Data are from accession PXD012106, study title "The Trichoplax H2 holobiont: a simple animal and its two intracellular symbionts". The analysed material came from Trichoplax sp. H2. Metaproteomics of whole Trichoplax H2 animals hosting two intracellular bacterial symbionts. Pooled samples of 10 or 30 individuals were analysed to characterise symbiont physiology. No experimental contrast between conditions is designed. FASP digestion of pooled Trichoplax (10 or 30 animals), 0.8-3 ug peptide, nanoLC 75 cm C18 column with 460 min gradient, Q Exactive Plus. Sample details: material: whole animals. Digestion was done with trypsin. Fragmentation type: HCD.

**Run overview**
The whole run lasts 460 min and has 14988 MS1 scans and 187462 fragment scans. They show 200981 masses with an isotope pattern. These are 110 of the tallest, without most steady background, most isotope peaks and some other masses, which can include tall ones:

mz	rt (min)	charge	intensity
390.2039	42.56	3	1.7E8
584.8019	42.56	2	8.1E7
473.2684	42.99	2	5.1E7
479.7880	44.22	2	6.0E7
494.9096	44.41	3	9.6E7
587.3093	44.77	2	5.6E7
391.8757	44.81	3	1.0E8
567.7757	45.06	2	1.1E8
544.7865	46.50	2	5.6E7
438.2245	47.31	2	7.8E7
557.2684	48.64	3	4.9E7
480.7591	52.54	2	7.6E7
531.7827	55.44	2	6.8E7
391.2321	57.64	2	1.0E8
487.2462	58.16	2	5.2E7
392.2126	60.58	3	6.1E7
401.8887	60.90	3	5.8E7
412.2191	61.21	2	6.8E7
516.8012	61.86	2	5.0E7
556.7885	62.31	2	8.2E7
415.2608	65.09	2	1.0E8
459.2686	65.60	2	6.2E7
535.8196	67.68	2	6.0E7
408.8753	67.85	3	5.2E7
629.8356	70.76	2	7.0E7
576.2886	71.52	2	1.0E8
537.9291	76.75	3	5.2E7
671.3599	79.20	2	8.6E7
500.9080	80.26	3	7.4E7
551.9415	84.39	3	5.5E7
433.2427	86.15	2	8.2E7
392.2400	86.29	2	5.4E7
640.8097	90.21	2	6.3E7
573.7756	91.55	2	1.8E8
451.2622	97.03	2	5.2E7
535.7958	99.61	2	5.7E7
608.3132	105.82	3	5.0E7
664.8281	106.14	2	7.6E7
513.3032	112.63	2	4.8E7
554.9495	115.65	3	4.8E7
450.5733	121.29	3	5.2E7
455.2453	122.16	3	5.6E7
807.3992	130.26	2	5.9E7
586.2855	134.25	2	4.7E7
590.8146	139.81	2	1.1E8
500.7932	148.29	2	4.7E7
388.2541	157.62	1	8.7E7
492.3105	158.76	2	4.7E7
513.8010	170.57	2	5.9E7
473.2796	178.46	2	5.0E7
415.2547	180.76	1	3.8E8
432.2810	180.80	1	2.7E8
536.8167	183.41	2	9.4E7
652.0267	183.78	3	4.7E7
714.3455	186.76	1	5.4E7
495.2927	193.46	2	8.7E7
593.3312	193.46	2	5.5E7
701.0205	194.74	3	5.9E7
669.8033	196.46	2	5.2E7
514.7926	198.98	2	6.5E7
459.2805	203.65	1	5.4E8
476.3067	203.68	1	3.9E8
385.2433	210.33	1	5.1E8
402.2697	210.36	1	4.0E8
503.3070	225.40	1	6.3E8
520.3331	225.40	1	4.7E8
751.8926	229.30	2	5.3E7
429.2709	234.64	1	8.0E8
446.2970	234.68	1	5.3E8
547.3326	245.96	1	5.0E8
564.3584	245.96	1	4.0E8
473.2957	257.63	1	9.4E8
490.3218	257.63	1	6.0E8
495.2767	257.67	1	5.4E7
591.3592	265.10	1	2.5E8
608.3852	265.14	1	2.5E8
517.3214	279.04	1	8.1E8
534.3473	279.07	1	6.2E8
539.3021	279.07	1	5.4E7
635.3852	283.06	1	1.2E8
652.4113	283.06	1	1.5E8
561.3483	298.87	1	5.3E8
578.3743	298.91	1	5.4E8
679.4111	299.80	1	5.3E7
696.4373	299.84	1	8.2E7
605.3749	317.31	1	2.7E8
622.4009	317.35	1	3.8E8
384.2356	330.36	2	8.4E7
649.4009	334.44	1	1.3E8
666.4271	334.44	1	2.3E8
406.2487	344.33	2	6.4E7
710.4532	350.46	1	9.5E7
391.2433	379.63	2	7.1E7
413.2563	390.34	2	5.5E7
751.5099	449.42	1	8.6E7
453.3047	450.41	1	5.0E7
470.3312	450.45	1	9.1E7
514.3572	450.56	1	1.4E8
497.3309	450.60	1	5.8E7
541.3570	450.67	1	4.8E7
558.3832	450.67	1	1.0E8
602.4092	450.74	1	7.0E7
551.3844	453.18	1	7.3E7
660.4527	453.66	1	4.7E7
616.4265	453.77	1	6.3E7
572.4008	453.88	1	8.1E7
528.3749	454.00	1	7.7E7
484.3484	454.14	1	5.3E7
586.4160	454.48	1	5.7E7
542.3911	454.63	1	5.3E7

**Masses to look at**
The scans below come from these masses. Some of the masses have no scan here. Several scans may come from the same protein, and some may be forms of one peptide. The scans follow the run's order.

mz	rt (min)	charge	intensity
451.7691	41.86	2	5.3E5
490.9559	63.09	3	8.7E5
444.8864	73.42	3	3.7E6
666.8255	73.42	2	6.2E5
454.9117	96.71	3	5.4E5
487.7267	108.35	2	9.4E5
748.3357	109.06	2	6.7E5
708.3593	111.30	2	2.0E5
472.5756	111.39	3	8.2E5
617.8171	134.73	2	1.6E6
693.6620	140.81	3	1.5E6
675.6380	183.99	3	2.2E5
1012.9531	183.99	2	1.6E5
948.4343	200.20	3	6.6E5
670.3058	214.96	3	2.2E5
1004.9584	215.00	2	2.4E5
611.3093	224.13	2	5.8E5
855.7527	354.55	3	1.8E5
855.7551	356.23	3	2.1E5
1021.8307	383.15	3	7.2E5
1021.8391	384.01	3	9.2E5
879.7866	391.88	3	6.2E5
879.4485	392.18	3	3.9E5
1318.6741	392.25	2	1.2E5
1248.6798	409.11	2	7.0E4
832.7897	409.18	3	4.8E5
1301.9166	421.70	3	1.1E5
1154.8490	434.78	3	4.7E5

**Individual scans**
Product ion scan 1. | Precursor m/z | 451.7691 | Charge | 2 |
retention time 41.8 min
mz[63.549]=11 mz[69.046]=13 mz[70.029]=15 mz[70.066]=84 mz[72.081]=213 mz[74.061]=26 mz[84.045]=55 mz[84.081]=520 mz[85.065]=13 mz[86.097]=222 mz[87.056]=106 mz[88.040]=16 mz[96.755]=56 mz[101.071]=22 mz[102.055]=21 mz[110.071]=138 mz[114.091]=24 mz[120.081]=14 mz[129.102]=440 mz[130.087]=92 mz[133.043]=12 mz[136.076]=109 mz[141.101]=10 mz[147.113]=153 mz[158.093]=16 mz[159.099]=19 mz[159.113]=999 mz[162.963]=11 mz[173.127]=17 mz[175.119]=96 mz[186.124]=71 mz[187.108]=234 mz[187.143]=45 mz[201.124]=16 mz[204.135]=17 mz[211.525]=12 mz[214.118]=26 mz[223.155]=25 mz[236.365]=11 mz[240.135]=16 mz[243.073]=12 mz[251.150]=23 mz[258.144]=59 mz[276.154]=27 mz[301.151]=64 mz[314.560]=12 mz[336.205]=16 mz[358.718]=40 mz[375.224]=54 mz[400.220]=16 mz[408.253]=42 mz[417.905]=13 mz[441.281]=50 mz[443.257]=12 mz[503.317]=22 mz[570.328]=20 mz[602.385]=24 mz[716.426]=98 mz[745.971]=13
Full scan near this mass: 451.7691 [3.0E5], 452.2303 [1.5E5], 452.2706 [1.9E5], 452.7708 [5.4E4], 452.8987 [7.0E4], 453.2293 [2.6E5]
Best match: SVNVKVEK 99%
Source protein: Glycosyl hydrolase family 13 catalytic domain-containing protein (TRIADDRAFT_1842, B3RKN8, Trichoplax adhaerens)
Matched peaks:
y1 147.113
y2 276.154
y3 375.224
y4 503.317
y5 602.385
y6 716.426
y6^2+ 358.718
y7^2+ 408.253
b2 187.108
b3 301.151
b4 400.220
y1-H2O 129.102
y1-NH3 130.087
y2-H2O 258.144
a2 159.113
prec-NH3^2+ 443.257
internal VN-CO 186.124
internal VN 214.118
internal VNVK 441.281
immonium V 72.081
immonium E-H2O 84.045
immonium K-NH3 84.081
immonium N 87.056
immonium E 102.055

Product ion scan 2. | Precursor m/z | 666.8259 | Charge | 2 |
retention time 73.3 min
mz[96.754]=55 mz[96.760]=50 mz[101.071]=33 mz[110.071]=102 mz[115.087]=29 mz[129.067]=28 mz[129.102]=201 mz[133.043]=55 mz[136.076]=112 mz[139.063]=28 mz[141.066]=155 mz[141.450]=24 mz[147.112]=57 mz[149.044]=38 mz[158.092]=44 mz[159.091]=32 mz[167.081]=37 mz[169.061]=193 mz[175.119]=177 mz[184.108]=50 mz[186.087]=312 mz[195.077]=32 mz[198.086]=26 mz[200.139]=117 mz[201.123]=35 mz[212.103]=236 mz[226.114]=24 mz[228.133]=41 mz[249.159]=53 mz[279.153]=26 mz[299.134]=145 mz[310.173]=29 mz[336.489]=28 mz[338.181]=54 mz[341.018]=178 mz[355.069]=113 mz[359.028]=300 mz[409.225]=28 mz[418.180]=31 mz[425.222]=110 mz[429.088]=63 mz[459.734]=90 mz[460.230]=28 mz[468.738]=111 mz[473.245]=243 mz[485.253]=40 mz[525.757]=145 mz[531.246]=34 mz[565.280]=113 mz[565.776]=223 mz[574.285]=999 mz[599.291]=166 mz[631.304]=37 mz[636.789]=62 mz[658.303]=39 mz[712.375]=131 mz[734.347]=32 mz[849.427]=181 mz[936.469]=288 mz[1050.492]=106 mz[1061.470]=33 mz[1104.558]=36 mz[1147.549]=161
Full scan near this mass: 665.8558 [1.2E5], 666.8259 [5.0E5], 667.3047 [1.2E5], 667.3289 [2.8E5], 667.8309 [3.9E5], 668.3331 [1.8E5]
Best match: ANPNSHLNFYR 99%
Source protein: Glycosyl hydrolase family 13 catalytic domain-containing protein (TRIADDRAFT_1842, B3RKN8, Trichoplax adhaerens)
Matched peaks:
y1 175.119
y2 338.181
y3 485.253
y4 599.291
y5 712.375
y6 849.427
y6^2+ 425.222
y7 936.469
y7^2+ 468.738
y8 1050.492
y8^2+ 525.757
y9 1147.549
y9^2+ 574.285
y10^2+ 631.304
b2 186.087
b7 734.347
y7-H2O^2+ 459.734
y7-NH3^2+ 460.230
y9-H2O^2+ 565.280
y9-NH3^2+ 565.776
b2-NH3 169.061
a2 158.092
prec-NH3^2+ 658.303
internal NP-CO 184.108
internal LN-CO 200.139
internal NP 212.103
internal LN 228.133
internal PNS 299.134
immonium H 110.071
immonium Y 136.076

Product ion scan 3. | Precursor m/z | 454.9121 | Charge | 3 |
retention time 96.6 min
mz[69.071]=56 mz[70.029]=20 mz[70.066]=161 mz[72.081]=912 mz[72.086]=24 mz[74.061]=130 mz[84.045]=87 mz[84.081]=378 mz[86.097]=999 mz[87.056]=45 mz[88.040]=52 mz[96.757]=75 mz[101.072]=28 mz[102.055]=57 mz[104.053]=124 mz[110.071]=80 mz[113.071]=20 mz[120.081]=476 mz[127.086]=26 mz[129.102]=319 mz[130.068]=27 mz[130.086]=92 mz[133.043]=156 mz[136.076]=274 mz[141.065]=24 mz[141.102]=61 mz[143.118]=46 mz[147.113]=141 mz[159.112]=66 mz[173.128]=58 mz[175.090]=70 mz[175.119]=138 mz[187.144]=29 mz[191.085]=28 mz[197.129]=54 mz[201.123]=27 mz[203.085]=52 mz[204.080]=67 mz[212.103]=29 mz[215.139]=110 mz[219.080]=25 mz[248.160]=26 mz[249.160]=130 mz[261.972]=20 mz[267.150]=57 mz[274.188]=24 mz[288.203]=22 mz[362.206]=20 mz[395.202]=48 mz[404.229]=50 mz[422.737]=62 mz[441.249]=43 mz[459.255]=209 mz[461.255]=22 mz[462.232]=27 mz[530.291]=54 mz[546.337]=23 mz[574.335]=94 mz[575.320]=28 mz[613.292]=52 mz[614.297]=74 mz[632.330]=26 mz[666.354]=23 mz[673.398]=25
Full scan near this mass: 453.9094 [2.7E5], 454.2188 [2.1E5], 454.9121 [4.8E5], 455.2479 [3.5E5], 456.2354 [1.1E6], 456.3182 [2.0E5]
Best match: KFGAIGVC[+57.0215]APNTK 99%
Source protein: Luciferin 4-monooxygenase (TRIADDRAFT_19929, B3RJA0, Trichoplax adhaerens)
Matched peaks:
y1 147.113
y1^2+ 74.061
y2 248.160
y3 362.206
y4 459.255
y5 530.291
y7^2+ 395.202
b4 404.229
b6 574.335
b7 673.398
y1-H2O 129.102
y1-NH3 130.086
y4-H2O 441.249
a6 546.337
internal PN 212.103
immonium P 70.066
immonium V 72.081
immonium K-NH3 84.081
immonium L/I 86.097
immonium N 87.056
immonium F 120.081
immonium C(cam) 133.043

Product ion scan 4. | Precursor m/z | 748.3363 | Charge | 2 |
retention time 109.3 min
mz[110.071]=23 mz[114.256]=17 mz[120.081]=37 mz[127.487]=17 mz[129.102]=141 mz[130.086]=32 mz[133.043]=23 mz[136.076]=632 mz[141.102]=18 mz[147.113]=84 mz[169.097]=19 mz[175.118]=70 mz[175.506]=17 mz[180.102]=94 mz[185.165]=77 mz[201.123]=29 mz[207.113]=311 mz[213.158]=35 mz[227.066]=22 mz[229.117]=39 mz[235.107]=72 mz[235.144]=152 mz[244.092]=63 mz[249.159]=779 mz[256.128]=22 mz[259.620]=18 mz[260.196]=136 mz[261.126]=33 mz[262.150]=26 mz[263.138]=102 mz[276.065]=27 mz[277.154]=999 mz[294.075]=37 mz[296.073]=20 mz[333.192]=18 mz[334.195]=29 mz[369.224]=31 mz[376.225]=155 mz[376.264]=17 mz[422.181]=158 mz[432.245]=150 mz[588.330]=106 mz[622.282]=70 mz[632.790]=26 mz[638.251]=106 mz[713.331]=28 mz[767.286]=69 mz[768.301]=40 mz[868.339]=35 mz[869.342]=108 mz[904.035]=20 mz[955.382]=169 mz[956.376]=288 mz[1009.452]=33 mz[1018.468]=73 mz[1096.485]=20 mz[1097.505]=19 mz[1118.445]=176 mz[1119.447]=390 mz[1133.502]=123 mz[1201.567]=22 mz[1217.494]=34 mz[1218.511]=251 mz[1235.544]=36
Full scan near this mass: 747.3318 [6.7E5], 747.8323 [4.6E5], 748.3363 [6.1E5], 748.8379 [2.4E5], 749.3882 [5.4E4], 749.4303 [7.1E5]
Best match: SFQDSNNDGVGDLK 99%
Source protein: Glycosyl hydrolase family 13 catalytic domain-containing protein (TRIADDRAFT_1842, B3RKN8, Trichoplax adhaerens)
Matched peaks:
y1 147.113
y2 260.196
y4 432.245
y6 588.330
y10 1018.468
y11 1133.502
b2 235.107
y1-H2O 129.102
y1-NH3 130.086
y12-H2O^2+ 622.282
a2 207.113
immonium F 120.081
Looks chimeric with: LYVYSTETDSC[+57.0215]R/2 at m/z 747.33, with y1 175.118, b2 277.154, b3 376.225, y3 422.181, y5 638.251, y7 868.339

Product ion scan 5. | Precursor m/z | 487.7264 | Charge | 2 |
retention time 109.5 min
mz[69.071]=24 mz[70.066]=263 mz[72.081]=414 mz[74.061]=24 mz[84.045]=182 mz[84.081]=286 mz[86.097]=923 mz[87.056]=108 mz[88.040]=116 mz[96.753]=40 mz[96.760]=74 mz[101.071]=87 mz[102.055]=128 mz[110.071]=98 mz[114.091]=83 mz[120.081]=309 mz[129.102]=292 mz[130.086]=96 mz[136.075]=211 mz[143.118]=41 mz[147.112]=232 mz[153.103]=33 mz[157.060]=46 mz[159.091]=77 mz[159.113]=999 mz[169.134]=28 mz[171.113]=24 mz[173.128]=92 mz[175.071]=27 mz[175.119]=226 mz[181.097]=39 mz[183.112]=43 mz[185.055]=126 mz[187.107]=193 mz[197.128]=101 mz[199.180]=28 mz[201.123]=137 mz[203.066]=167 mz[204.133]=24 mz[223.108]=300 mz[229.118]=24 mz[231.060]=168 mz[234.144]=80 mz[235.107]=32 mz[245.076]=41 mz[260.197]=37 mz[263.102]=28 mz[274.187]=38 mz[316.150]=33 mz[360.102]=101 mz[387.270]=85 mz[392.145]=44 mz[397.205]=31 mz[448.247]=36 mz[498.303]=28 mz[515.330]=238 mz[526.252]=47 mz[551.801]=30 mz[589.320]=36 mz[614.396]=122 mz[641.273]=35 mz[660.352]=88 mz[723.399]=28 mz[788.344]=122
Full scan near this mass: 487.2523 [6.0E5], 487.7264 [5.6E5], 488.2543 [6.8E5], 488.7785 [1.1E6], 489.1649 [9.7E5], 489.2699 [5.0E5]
Best match: SVFDEYSK 99%
Source protein: Glycosyl hydrolase family 13 catalytic domain-containing protein (TRIADDRAFT_1842, B3RKN8, Trichoplax adhaerens)
Matched peaks:
y1 147.112
y2 234.144
y3 397.205
y4 526.252
y5 641.273
y6 788.344
b2 187.107
y1-H2O 129.102
y1-NH3 130.086
a2 159.113
internal FDE 392.145
immonium V 72.081
immonium E-H2O 84.045
immonium K-NH3 84.081
immonium D 88.040
immonium E 102.055
immonium F 120.081
immonium Y 136.075

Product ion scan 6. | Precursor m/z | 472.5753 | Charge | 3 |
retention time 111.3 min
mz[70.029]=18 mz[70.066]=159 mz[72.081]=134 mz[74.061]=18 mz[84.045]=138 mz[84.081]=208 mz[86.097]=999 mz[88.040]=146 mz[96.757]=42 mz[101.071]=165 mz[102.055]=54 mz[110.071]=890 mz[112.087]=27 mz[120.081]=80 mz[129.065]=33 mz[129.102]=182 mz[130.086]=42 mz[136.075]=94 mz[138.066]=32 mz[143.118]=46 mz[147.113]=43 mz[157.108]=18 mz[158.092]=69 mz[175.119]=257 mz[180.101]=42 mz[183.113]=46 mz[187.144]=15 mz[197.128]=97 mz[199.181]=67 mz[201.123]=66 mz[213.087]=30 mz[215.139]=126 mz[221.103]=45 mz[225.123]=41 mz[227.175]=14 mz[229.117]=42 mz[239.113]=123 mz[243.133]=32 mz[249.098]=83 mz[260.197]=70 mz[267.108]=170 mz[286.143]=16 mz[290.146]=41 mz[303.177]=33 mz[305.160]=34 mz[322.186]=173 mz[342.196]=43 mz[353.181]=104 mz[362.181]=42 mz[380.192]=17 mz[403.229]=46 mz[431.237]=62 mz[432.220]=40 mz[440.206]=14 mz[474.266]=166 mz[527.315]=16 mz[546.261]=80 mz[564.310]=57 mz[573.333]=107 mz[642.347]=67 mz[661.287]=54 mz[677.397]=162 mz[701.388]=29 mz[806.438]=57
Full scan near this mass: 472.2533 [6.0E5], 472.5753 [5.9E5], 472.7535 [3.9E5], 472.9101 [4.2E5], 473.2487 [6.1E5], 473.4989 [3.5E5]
Best match: KLDGLDLDDQQR 99%
Source protein: mitogen-activated protein kinase kinase (TRIADDRAFT_54589, B3RSG6, Trichoplax adhaerens)
Matched peaks:
y1 175.119
y2 303.177
y3 431.237
y4 546.261
y5 661.287
b5 527.315
b6 642.347
y1-H2O 157.108
y1-NH3 158.092
immonium Q-NH3 84.045
immonium K-NH3 84.081
immonium L/I 86.097
immonium D 88.040
immonium Q 101.071
immonium R-NH3 112.087
Looks chimeric with: HELLEFR/2 at m/z 472.25, with b2 267.108, y2 322.186, b3 380.192, y4 564.310, y5 677.397, y6 806.438

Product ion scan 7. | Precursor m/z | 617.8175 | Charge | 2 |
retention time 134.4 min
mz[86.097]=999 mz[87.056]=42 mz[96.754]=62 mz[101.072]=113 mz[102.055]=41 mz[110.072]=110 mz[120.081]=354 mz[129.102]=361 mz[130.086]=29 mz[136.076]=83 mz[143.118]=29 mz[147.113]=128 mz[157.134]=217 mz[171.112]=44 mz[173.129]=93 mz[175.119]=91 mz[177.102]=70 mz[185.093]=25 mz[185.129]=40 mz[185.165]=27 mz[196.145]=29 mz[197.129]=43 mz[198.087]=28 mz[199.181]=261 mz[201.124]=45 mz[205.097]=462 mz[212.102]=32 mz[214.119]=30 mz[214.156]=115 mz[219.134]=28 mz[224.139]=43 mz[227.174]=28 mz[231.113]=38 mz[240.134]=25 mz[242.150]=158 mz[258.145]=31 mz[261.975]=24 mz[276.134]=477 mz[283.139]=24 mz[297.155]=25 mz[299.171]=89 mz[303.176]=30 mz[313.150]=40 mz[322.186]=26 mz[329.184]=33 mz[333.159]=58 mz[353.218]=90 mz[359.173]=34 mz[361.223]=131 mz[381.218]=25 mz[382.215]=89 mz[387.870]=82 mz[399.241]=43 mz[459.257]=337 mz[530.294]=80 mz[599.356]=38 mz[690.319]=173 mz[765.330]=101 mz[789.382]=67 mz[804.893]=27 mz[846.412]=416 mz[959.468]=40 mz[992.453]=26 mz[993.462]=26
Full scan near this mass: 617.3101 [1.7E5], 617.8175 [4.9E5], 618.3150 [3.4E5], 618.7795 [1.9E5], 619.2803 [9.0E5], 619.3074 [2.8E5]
Compared with scan 3, this peptide measures about 128.09 Da lighter. The peaks in common include scan 3's y1, y4 and y5. Shifted by that mass: scan 3's b4 to 276.134 (b3 here).
Best match: FGAIGVC[+57.0215]APNTK 99%
Source protein: Luciferin 4-monooxygenase (TRIADDRAFT_19929, B3RJA0, Trichoplax adhaerens)
Matched peaks:
y1 147.113
y4 459.257
y5 530.294
y6 690.319
y7 789.382
y8 846.412
b2 205.097
b3 276.134
y1-H2O 129.102
y1-NH3 130.086
a2 177.102
internal IG-CO 143.118
internal AI-CO 157.134
internal IG 171.112
internal AI 185.129
internal PN 212.102
internal GAI 242.150
internal APN 283.139
internal GAIG 299.171
internal PNT 313.150
immonium L/I 86.097
immonium N 87.056
immonium F 120.081

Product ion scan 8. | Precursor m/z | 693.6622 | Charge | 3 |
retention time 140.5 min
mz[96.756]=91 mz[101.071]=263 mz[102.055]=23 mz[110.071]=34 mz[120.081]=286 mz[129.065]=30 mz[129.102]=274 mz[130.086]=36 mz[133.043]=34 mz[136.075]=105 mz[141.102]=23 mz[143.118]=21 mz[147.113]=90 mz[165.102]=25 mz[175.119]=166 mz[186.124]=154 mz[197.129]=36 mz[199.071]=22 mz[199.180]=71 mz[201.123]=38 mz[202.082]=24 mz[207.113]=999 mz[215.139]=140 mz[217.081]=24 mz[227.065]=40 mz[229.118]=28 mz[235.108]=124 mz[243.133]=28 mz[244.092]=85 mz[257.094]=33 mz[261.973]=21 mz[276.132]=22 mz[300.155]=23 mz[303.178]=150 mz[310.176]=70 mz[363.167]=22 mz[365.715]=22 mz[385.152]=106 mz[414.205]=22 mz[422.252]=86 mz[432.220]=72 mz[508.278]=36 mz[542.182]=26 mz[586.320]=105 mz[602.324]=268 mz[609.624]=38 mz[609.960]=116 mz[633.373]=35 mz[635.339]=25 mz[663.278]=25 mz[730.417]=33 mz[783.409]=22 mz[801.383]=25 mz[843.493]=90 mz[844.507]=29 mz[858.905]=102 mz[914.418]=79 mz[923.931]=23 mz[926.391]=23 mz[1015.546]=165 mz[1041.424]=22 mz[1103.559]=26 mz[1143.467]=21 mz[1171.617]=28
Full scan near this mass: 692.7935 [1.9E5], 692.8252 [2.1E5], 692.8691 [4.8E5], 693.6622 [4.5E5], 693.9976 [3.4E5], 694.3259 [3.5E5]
Relative to scan 4, this peptide measures about 583.31 Da heavier. The peaks in common include that scan's b2. Shifted by that mass: that scan's y1 to 730.417 (y6 here), y2 to 843.493 (y7 here), y4 to 1015.546 (y9 here), y6 to 1171.617 (y11 here).
Best match: SFQDSNNDGVGDLKGIEQR 99%
Source protein: Glycosyl hydrolase family 13 catalytic domain-containing protein (TRIADDRAFT_1842, B3RKN8, Trichoplax adhaerens)
Matched peaks:
y1 175.119
y2 303.178
y3 432.220
y5 602.324
y6 730.417
y6^2+ 365.715
y7 843.493
y7^2+ 422.252
y9 1015.546
y9^2+ 508.278
y11 1171.617
y11^2+ 586.320
y15^2+ 801.383
y16^2+ 858.905
b2 235.108
b3 363.167
y3-H2O 414.205
y17-NH3^2+ 914.418
a2 207.113
internal KG 186.124
internal DL-CO 201.123
internal SN 202.082
internal IE-CO 215.139
internal DL 229.118
internal IE 243.133
internal QD 244.092
internal FQ 276.132
internal GIE 300.155
immonium Q 101.071
immonium E 102.055
immonium F 120.081

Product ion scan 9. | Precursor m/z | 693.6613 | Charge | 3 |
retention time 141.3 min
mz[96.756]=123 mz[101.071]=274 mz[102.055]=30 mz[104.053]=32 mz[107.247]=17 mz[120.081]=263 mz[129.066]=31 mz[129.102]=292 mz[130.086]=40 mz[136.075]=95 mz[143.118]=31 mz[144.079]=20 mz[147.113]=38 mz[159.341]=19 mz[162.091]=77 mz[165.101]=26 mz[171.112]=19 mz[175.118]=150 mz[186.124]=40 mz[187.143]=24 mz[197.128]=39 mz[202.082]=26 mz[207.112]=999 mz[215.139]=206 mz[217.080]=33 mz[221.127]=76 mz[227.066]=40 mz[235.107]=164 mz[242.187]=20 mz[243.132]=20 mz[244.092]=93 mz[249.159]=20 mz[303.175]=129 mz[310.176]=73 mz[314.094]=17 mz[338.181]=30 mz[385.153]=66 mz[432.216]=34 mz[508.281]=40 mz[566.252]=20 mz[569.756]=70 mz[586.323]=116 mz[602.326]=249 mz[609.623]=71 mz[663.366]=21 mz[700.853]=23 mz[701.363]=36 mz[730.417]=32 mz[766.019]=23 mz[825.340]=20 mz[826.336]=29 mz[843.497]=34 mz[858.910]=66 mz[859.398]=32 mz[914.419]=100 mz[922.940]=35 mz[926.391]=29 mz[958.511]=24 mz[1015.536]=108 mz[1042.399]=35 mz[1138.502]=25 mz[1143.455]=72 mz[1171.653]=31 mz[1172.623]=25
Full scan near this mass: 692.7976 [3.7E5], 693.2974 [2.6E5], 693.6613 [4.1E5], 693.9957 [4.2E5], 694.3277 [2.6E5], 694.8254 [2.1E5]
The same precursor as scan 8. Shared peaks include that scan's y3, y5, y6, y7, y9, y9^2+, y11^2+ and y16^2+.
Best match: SFQDSNNDGVGDLKGIEQR 99%
Source protein: Glycosyl hydrolase family 13 catalytic domain-containing protein (TRIADDRAFT_1842, B3RKN8, Trichoplax adhaerens)
Matched peaks:
y1 175.118
y2 303.175
y3 432.216
y5 602.326
y6 730.417
y7 843.497
y9 1015.536
y9^2+ 508.281
y11 1171.653
y11^2+ 586.323
y13^2+ 700.853
y16^2+ 858.910
y17^2+ 922.940
b2 235.107
y17-NH3^2+ 914.419
a2 207.112
internal GI-CO 143.118
internal GI 171.112
internal KG 186.124
internal SN 202.082
internal IE-CO 215.139
internal LK 242.187
internal IE 243.132
internal QD 244.092
immonium Q 101.071
immonium E 102.055
immonium F 120.081

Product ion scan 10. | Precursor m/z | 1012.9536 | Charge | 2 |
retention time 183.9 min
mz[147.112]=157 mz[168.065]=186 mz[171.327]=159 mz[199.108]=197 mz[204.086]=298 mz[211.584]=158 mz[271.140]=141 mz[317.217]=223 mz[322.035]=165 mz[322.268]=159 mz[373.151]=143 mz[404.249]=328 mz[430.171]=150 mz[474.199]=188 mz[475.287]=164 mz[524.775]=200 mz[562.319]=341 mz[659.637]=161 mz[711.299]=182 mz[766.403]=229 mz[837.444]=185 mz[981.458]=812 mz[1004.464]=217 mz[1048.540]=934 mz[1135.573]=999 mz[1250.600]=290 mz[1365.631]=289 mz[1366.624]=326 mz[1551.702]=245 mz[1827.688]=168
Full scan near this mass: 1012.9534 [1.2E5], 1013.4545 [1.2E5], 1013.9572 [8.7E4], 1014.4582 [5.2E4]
Best match: TPM[+15.9949]QWDDSPNAGFSASGIK 99%
Source protein: Glycosyl hydrolase family 13 catalytic domain-containing protein (TRIADDRAFT_1842, B3RKN8, Trichoplax adhaerens)
Matched peaks:
y1 147.112
y3 317.217
y4 404.249
y5 475.287
y6 562.319
y8 766.403
y9 837.444
y11 1048.540
y11^2+ 524.775
y12 1135.573
y13 1250.600
y14 1365.631
y15 1551.702
b2 199.108
b4 474.199
internal PM[+15.9949]Q 373.151
internal QWD 430.171
y14 iso1 1366.624

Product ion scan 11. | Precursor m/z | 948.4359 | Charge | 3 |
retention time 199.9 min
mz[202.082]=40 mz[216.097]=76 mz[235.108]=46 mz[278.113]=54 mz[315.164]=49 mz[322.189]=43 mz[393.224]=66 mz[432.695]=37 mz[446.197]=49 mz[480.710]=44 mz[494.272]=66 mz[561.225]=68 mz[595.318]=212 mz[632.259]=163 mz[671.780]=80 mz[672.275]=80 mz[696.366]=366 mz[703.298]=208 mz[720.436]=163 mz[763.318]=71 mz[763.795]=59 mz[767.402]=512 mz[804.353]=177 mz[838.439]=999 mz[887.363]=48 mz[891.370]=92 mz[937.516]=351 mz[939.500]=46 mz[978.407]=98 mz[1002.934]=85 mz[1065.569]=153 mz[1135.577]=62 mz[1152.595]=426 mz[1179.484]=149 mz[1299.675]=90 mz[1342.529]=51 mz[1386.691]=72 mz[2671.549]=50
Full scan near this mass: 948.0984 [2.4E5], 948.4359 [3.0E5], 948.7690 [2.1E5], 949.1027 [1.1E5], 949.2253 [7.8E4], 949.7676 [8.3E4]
Best match: no peptide assigned

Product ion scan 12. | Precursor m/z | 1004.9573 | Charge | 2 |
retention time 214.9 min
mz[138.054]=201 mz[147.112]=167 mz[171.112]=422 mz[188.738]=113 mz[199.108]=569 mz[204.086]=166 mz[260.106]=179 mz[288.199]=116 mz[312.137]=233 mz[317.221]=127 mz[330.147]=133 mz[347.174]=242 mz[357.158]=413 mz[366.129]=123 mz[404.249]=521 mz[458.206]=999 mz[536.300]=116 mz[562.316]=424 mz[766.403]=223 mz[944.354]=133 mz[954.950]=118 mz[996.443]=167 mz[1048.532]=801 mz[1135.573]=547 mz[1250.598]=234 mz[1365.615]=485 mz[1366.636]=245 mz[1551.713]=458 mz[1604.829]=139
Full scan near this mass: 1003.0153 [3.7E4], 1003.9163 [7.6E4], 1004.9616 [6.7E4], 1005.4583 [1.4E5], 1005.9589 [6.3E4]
Compared with scan 10, the neutral mass is about 15.99 Da lighter. Recurring here: scan 10's y4, y6, y8, y11, y12, y13, y14 and y15. Shifted by that mass: scan 10's b4 to 458.206.
Best match: TPMQWDDSPNAGFSASGIK 99%
Source protein: Glycosyl hydrolase family 13 catalytic domain-containing protein (TRIADDRAFT_1842, B3RKN8, Trichoplax adhaerens)
Matched peaks:
y1 147.112
y3 317.221
y4 404.249
y6 562.316
y8 766.403
y11 1048.532
y12 1135.573
y13 1250.598
y14 1365.615
y15 1551.713
b2 199.108
b3 330.147
b4 458.206
b3-H2O 312.137
b8-NH3 944.354
a2 171.112
prec-NH3^2+ 996.443
internal MQ 260.106
internal PMQ 357.158

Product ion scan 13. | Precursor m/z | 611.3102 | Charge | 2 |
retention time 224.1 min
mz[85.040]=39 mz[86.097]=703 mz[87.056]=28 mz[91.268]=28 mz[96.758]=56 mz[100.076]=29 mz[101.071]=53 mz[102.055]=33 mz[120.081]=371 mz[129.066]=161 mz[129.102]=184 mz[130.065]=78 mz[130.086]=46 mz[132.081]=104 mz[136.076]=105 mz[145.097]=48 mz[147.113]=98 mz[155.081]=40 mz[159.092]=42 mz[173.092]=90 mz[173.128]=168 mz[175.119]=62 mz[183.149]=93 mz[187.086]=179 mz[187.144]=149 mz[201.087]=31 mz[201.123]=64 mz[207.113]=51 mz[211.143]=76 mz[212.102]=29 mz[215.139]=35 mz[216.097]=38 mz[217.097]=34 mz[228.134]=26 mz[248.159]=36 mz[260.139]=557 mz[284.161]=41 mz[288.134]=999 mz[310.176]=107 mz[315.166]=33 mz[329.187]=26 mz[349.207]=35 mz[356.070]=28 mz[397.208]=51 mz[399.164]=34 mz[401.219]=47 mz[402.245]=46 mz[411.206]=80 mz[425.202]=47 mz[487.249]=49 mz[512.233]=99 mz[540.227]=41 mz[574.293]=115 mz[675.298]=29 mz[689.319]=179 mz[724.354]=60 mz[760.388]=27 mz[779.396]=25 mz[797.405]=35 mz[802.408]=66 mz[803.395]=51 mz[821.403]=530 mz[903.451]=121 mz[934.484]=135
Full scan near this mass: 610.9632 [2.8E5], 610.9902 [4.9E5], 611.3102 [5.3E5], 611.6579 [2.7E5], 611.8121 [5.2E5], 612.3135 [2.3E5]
Best match: TWLPIADDYK 99%
Source protein: Glycosyl hydrolase family 13 catalytic domain-containing protein (TRIADDRAFT_1842, B3RKN8, Trichoplax adhaerens)
Matched peaks:
y1 147.113
y2 310.176
y3 425.202
y4 540.227
y6 724.354
y7 821.403
y7^2+ 411.206
y8 934.484
b2 288.134
b3 401.219
y1-H2O 129.102
y1-NH3 130.086
y7-H2O 803.395
a2 260.139
internal LP-CO 183.149
internal LP 211.143
internal PIAD 397.208
internal PIADD 512.233
internal PIADDY 675.298
immonium L/I 86.097
immonium Y 136.076
immonium W 159.092
Looks chimeric with: ATTNVVQTITIDGDNIR/3 at m/z 610.99, with b2 173.092, y1 175.119, y3 402.245, b5 487.249, y5 574.293, y6 689.319, y7 802.408, y8 903.451

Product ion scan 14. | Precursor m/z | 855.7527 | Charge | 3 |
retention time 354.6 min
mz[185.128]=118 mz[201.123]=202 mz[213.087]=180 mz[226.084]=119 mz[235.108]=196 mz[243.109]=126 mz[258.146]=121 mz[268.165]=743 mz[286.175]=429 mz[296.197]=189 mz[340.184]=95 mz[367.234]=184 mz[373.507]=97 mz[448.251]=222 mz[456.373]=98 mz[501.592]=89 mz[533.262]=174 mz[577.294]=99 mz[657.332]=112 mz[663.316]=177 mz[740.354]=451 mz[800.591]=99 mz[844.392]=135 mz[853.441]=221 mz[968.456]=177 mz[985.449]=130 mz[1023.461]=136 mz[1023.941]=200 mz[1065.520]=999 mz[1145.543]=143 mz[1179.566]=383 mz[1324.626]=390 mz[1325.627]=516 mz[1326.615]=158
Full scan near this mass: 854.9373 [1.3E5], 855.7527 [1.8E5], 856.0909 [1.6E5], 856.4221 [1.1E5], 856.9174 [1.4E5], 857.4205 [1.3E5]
Best match: ISLADTQDPFGLQNPDIYESVSR 90%
Source protein: Glycosyl hydrolase family 13 catalytic domain-containing protein (TRIADDRAFT_1842, B3RKN8, Trichoplax adhaerens)
Matched peaks:
y4 448.251
y5 577.294
y6 740.354
y7 853.441
y8 968.456
y9 1065.520
y9^2+ 533.262
y10 1179.566
b2 201.123
b11 1145.543
b3-H2O 296.197
b4-H2O 367.234
internal LA 185.128
internal DP 213.087
internal QN 243.109
internal PFGLQN 657.332

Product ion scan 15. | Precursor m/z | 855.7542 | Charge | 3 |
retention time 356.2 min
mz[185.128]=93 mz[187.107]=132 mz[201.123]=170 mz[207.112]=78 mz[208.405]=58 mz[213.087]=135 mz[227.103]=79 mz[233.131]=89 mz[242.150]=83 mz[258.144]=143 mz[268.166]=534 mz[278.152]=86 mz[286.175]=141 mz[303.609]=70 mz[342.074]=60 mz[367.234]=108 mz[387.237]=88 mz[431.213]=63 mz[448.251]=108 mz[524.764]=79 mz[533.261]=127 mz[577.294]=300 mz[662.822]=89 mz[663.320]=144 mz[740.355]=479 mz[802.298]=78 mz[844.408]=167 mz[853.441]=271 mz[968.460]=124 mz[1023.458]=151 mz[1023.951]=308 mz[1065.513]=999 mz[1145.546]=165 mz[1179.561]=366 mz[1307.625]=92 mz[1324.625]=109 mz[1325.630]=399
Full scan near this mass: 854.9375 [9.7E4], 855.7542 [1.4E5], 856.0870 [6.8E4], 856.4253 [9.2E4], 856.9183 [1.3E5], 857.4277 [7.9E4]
The same precursor as scan 14, but 2 min later. The peaks in common include scan 14's y4, y5, y6, y7, y8, y9, y9^2+ and y10.
Best match: ISLADTQDPFGLQNPDIYESVSR 99%
Source protein: Glycosyl hydrolase family 13 catalytic domain-containing protein (TRIADDRAFT_1842, B3RKN8, Trichoplax adhaerens)
Matched peaks:
y4 448.251
y5 577.294
y6 740.355
y7 853.441
y8 968.460
y9 1065.513
y9^2+ 533.261
y10 1179.561
y11 1307.625
b2 201.123
b8 844.408
b11 1145.546
b4-H2O 367.234
internal LA 185.128
internal SV 187.107
internal DP 213.087
internal LQ 242.150

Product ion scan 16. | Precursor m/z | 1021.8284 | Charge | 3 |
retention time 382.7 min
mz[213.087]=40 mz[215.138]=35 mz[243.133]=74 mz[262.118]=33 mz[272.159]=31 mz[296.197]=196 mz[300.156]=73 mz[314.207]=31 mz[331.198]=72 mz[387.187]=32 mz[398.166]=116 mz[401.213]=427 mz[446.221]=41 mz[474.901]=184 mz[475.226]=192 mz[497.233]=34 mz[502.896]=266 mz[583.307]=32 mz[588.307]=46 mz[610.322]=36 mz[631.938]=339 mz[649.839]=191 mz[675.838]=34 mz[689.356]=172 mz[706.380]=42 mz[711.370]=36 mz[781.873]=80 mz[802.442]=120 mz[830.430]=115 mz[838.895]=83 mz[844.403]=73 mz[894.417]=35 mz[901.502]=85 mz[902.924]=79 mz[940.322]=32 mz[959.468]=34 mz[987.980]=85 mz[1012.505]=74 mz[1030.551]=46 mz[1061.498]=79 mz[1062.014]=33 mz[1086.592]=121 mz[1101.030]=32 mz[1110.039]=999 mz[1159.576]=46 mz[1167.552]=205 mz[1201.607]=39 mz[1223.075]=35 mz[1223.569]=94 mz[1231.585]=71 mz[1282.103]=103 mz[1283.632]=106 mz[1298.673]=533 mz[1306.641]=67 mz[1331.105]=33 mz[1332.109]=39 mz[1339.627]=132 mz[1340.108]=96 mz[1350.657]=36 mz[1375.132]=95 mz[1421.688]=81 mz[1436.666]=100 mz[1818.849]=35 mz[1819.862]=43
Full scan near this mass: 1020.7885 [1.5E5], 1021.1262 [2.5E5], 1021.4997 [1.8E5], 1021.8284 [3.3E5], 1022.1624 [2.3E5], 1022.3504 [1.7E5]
Best match: ISLADTQDPFGLQNPDIYESVSRDPER as its M+1 isotope 99%
Source protein: Glycosyl hydrolase family 13 catalytic domain-containing protein (TRIADDRAFT_1842, B3RKN8, Trichoplax adhaerens)
Matched peaks:
y3 401.213
y11 1350.657
y11^2+ 675.838
y13^2+ 781.873
y14^2+ 838.895
y15^2+ 902.924
y16^2+ 959.468
y17^2+ 987.980
y19^2+ 1110.039
y20^2+ 1167.552
y21^2+ 1231.585
y22^2+ 1282.103
y23^2+ 1339.627
y24^2+ 1375.132
b3 314.207
b8 844.403
y15-NH3^2+ 894.417
y19-H2O^2+ 1101.030
y21-NH3^2+ 1223.075
y23-NH3^2+ 1331.105
b3-H2O 296.197
b6-H2O 583.307
b7-H2O 711.370
internal DP 213.087
internal SLA 272.159
internal LAD 300.156
internal SLAD 387.187
y21-NH3^2+ iso1 1223.569

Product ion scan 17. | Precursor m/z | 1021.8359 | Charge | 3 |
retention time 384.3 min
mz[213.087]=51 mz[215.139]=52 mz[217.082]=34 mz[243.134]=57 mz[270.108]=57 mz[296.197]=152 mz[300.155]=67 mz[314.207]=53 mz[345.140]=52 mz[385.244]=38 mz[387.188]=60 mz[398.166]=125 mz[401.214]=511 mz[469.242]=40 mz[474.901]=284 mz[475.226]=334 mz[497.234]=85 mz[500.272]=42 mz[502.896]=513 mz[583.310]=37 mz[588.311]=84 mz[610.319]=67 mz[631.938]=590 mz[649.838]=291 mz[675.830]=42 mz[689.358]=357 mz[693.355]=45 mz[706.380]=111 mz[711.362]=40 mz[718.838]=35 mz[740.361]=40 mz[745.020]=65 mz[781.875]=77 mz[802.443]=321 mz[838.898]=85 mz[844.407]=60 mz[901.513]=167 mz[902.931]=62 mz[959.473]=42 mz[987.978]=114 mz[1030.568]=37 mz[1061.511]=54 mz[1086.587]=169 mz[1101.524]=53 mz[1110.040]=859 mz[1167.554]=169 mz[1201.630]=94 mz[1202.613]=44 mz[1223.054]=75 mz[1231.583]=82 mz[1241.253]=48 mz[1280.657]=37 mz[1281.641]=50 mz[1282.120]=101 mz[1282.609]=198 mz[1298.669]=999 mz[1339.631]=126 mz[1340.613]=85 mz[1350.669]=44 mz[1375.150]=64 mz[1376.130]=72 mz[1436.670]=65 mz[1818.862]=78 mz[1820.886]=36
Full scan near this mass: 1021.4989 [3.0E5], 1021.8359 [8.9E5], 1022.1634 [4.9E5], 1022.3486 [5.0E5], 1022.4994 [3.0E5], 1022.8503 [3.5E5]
Best match: ISLADTQDPFGLQNPDIYESVSRDPER as its M+1 isotope 90%
Source protein: Glycosyl hydrolase family 13 catalytic domain-containing protein (TRIADDRAFT_1842, B3RKN8, Trichoplax adhaerens)
Matched peaks:
y3 401.214
y11 1350.669
y11^2+ 675.830
y13^2+ 781.875
y14^2+ 838.898
y15^2+ 902.931
y16^2+ 959.473
y17^2+ 987.978
y18^2+ 1061.511
y19^2+ 1110.040
y20^2+ 1167.554
y21^2+ 1231.583
y22^2+ 1282.120
y23^2+ 1339.631
y24^2+ 1375.150
b3 314.207
b4 385.244
b5 500.272
b8 844.407
y19-NH3^2+ 1101.524
y21-NH3^2+ 1223.054
b3-H2O 296.197
b6-H2O 583.310
b7-H2O 711.362
internal LAD 300.155
internal DTQ 345.140
internal SLAD 387.188

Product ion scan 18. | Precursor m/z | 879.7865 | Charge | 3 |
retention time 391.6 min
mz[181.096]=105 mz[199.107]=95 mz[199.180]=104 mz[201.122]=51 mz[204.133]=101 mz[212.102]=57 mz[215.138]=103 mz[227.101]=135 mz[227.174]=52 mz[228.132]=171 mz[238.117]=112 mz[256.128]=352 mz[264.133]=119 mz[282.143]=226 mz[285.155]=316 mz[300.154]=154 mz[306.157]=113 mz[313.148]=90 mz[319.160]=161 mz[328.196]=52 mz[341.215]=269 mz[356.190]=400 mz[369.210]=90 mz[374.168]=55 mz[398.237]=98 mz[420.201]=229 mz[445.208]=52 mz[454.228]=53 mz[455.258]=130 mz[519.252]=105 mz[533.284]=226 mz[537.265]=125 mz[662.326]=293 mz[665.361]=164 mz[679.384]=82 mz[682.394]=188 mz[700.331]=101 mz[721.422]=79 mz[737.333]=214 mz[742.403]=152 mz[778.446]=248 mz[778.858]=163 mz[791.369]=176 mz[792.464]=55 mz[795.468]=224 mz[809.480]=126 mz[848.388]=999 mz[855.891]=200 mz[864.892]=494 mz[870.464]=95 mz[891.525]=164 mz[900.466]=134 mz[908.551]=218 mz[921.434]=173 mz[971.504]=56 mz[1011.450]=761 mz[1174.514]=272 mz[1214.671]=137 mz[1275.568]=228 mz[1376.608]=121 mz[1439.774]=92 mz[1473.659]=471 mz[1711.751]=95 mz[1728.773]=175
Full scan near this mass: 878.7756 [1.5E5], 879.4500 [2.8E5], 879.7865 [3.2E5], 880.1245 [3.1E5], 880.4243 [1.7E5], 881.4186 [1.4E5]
Best match: AVNAVNLLLPGTPTTYYGEEINMR as its M+1 isotope 99%
Source protein: Glycosyl hydrolase family 13 catalytic domain-containing protein (TRIADDRAFT_1842, B3RKN8, Trichoplax adhaerens)
Matched peaks:
y2 306.157
y3 420.201
y4 533.284
y5 662.326
y6 791.369
y7 848.388
y8 1011.450
y9 1174.514
y10 1275.568
y11 1376.608
y12 1473.659
y12^2+ 737.333
y15 1728.773
y15^2+ 864.892
y16^2+ 921.434
b3 285.155
b4 356.190
b5 455.258
b8 795.468
b9 908.551
y13-H2O^2+ 778.858
y15-NH3 1711.751
y15-H2O^2+ 855.891
b7-NH3 665.361
b8-NH3 778.446
b9-NH3 891.525
a4 328.196
internal TP-H2O 181.096
internal TP 199.107
internal LL-CO 199.180
internal LL 227.174
internal NL 228.132
internal PGT-H2O 238.117
internal PGT 256.128
internal TPT-H2O 282.143
internal TPT 300.154
internal NLL 341.215
internal LPGT 369.210
internal AVNL 398.237
internal PGTPT 454.228

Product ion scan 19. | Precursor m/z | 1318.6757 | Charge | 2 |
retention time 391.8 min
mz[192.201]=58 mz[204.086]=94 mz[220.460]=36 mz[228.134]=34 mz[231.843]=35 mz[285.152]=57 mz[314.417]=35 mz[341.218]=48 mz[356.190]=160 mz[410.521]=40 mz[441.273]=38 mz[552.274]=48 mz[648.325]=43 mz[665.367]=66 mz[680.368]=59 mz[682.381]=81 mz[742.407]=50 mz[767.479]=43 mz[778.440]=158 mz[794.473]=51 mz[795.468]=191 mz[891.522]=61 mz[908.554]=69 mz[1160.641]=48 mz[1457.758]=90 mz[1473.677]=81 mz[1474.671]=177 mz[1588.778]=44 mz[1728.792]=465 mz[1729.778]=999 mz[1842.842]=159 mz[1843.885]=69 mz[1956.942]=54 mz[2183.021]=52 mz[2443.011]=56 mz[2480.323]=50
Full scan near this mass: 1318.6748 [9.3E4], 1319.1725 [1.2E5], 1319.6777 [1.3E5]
Best match: AVNAVNLLLPGTPTTYYGEEINMR 90%
Source protein: Glycosyl hydrolase family 13 catalytic domain-containing protein (TRIADDRAFT_1842, B3RKN8, Trichoplax adhaerens)
Matched peaks:
y12 1473.677
y15 1728.792
b3 285.152
b4 356.190
b7 682.381
b8 795.468
b9 908.554
b6-NH3 552.274
b7-NH3 665.367
b8-NH3 778.440
b9-NH3 891.522
a8 767.479
internal NLL 341.218

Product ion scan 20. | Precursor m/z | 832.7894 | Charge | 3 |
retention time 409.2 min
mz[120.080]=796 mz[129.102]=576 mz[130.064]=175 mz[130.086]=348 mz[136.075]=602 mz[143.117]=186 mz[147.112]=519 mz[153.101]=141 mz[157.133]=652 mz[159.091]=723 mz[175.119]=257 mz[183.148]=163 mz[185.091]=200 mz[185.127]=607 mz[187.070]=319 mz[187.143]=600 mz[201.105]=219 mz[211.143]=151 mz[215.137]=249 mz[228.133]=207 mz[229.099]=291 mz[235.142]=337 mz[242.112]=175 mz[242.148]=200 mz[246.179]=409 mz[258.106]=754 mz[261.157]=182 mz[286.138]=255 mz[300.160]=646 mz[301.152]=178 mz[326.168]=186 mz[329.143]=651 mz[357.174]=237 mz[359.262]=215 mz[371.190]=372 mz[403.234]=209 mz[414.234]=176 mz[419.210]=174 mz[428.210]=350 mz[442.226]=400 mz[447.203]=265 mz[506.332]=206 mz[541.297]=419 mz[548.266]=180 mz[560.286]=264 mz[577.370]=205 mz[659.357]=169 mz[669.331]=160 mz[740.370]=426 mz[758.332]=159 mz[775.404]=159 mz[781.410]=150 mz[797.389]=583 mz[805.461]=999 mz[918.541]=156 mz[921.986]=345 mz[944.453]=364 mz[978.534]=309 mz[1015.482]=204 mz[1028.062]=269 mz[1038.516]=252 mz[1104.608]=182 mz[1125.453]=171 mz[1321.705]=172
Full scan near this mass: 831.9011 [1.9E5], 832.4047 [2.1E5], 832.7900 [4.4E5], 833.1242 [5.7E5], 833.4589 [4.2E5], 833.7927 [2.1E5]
Best match: IADAAVIGRPDLEAGELPMAFIVK 99%
Source protein: Luciferin 4-monooxygenase (TRIADDRAFT_19929, B3RJA0, Trichoplax adhaerens)
Matched peaks:
y1 147.112
y2 246.179
y3 359.262
y4 506.332
y5 577.370
y7 805.461
y7^2+ 403.234
y8 918.541
y10 1104.608
y17^2+ 921.986
y18^2+ 978.534
y19^2+ 1028.062
b2 185.127
b4 371.190
b5 442.226
b6 541.297
b13 1321.705
y1-H2O 129.102
y1-NH3 130.086
a2 157.133
a5 414.234
internal LP-CO 183.148
internal AD 187.070
internal PM-CO 201.105
internal LP 211.143
internal PM 229.099
internal AAV 242.148
internal ADA 258.106
internal FI 261.157
internal PDL 326.168
internal ADAA 329.143
internal DAAV 357.174
internal PMAF 447.203
internal PMAFI 560.286
internal PMAFIV 659.357
immonium F 120.080

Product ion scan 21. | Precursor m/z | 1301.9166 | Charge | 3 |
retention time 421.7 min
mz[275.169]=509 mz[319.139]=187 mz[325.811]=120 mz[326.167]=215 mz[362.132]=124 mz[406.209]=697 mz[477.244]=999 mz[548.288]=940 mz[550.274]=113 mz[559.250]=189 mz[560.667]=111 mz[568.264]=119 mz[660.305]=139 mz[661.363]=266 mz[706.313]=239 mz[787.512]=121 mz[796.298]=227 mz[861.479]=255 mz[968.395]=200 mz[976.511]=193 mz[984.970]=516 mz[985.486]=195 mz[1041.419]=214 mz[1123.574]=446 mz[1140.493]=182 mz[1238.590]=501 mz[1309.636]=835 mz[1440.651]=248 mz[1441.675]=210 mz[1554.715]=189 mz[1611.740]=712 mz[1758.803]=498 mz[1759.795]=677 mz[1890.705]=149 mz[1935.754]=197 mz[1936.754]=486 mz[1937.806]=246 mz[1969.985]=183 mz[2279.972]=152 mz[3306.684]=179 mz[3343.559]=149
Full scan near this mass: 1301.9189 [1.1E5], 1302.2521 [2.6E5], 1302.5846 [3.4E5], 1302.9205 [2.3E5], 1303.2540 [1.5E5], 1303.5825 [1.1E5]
Best match: SPMKDFGYDVSDYTDVDPIFGNMADFDSLLAAMQK 99%
Source protein: Glycosyl hydrolase family 13 catalytic domain-containing protein (TRIADDRAFT_1842, B3RKN8, Trichoplax adhaerens)
Matched peaks:
y2 275.169
y3 406.209
y4 477.244
y5 548.288
y6 661.363
y8 861.479
y9 976.511
y10 1123.574
y11 1238.590
y12 1309.636
y14 1554.715
y15 1611.740
y16 1758.803
y18^2+ 984.970
b5 559.250
b6 706.313
b9 1041.419
b10 1140.493
b17^2+ 968.395
internal FGN 319.139
internal DPI 326.167
y16 iso1 1759.795

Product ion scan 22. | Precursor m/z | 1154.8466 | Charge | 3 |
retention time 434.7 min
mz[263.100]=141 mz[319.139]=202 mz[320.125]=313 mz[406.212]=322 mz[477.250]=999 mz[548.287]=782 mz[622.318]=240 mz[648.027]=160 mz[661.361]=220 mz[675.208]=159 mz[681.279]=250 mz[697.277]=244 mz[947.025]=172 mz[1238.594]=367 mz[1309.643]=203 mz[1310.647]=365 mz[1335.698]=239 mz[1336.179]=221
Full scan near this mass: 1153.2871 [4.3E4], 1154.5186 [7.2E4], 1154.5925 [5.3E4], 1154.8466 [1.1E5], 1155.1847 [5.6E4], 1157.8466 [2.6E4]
Best match: DFGYDVSDYTDVDPIFGNMADFDSLLAAMQK as its M+2 isotope 85%
Source protein: Glycosyl hydrolase family 13 catalytic domain-containing protein (TRIADDRAFT_1842, B3RKN8, Trichoplax adhaerens)
Matched peaks:
y3 406.212
y4 477.250
y5 548.287
y6 661.361
y11 1238.594
y12 1309.643
b2 263.100
b3 320.125
b6 697.277
internal FGN 319.139
y12 iso1 1310.647

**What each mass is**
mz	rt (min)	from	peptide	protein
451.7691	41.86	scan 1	SVNVKVEK	Glycosyl hydrolase family 13 catalytic domain-containing protein (B3RKN8)
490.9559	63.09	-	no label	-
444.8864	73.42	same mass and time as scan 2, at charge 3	ANPNSHLNFYR	Glycosyl hydrolase family 13 catalytic domain-containing protein (B3RKN8)
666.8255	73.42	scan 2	ANPNSHLNFYR	Glycosyl hydrolase family 13 catalytic domain-containing protein (B3RKN8)
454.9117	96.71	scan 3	KFGAIGVC[+57.0215]APNTK	Luciferin 4-monooxygenase (B3RJA0)
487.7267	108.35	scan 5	SVFDEYSK	Glycosyl hydrolase family 13 catalytic domain-containing protein (B3RKN8)
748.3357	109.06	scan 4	SFQDSNNDGVGDLK	Glycosyl hydrolase family 13 catalytic domain-containing protein (B3RKN8)
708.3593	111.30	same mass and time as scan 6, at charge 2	KLDGLDLDDQQR	mitogen-activated protein kinase kinase (B3RSG6)
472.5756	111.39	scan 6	KLDGLDLDDQQR	mitogen-activated protein kinase kinase (B3RSG6)
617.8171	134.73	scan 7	FGAIGVC[+57.0215]APNTK	Luciferin 4-monooxygenase (B3RJA0)
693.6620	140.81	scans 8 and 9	SFQDSNNDGVGDLKGIEQR	Glycosyl hydrolase family 13 catalytic domain-containing protein (B3RKN8)
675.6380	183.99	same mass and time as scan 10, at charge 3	TPM[+15.9949]QWDDSPNAGFSASGIK	Glycosyl hydrolase family 13 catalytic domain-containing protein (B3RKN8)
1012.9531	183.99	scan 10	TPM[+15.9949]QWDDSPNAGFSASGIK	Glycosyl hydrolase family 13 catalytic domain-containing protein (B3RKN8)
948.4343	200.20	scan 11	no label	-
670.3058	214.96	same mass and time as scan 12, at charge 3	TPMQWDDSPNAGFSASGIK	Glycosyl hydrolase family 13 catalytic domain-containing protein (B3RKN8)
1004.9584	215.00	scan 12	TPMQWDDSPNAGFSASGIK	Glycosyl hydrolase family 13 catalytic domain-containing protein (B3RKN8)
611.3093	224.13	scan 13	TWLPIADDYK	Glycosyl hydrolase family 13 catalytic domain-containing protein (B3RKN8)
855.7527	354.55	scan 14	ISLADTQDPFGLQNPDIYESVSR	Glycosyl hydrolase family 13 catalytic domain-containing protein (B3RKN8)
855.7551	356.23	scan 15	ISLADTQDPFGLQNPDIYESVSR	Glycosyl hydrolase family 13 catalytic domain-containing protein (B3RKN8)
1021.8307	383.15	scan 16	ISLADTQDPFGLQNPDIYESVSRDPER as its M+1 isotope	Glycosyl hydrolase family 13 catalytic domain-containing protein (B3RKN8)
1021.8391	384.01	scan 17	ISLADTQDPFGLQNPDIYESVSRDPER as its M+1 isotope	Glycosyl hydrolase family 13 catalytic domain-containing protein (B3RKN8)
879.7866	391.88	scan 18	AVNAVNLLLPGTPTTYYGEEINMR as its M+1 isotope	Glycosyl hydrolase family 13 catalytic domain-containing protein (B3RKN8)
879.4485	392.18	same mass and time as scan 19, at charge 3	AVNAVNLLLPGTPTTYYGEEINMR	Glycosyl hydrolase family 13 catalytic domain-containing protein (B3RKN8)
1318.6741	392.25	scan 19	AVNAVNLLLPGTPTTYYGEEINMR	Glycosyl hydrolase family 13 catalytic domain-containing protein (B3RKN8)
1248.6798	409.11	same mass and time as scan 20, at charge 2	IADAAVIGRPDLEAGELPMAFIVK	Luciferin 4-monooxygenase (B3RJA0)
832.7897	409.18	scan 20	IADAAVIGRPDLEAGELPMAFIVK	Luciferin 4-monooxygenase (B3RJA0)
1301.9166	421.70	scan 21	SPMKDFGYDVSDYTDVDPIFGNMADFDSLLAAMQK	Glycosyl hydrolase family 13 catalytic domain-containing protein (B3RKN8)
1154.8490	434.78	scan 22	DFGYDVSDYTDVDPIFGNMADFDSLLAAMQK as its M+2 isotope	Glycosyl hydrolase family 13 catalytic domain-containing protein (B3RKN8)

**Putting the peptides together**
- Scans 1, 2, 4, 5, 8, 9, 10, 12, 13, 14, 15, 16, 17, 18, 19, 21 and 22: 12 peptides of Glycosyl hydrolase family 13 catalytic domain-containing protein (TRIADDRAFT_1842, B3RKN8, Trichoplax adhaerens). These scans cover residues 23-41, 61-95, 261-268, 356-379 and 383-457 of its 465 residues.
- Scans 3, 7 and 20: 3 peptides of Luciferin 4-monooxygenase (TRIADDRAFT_19929, B3RJA0, Trichoplax adhaerens). These scans cover residues 344-356 and 449-472 of its 532 residues.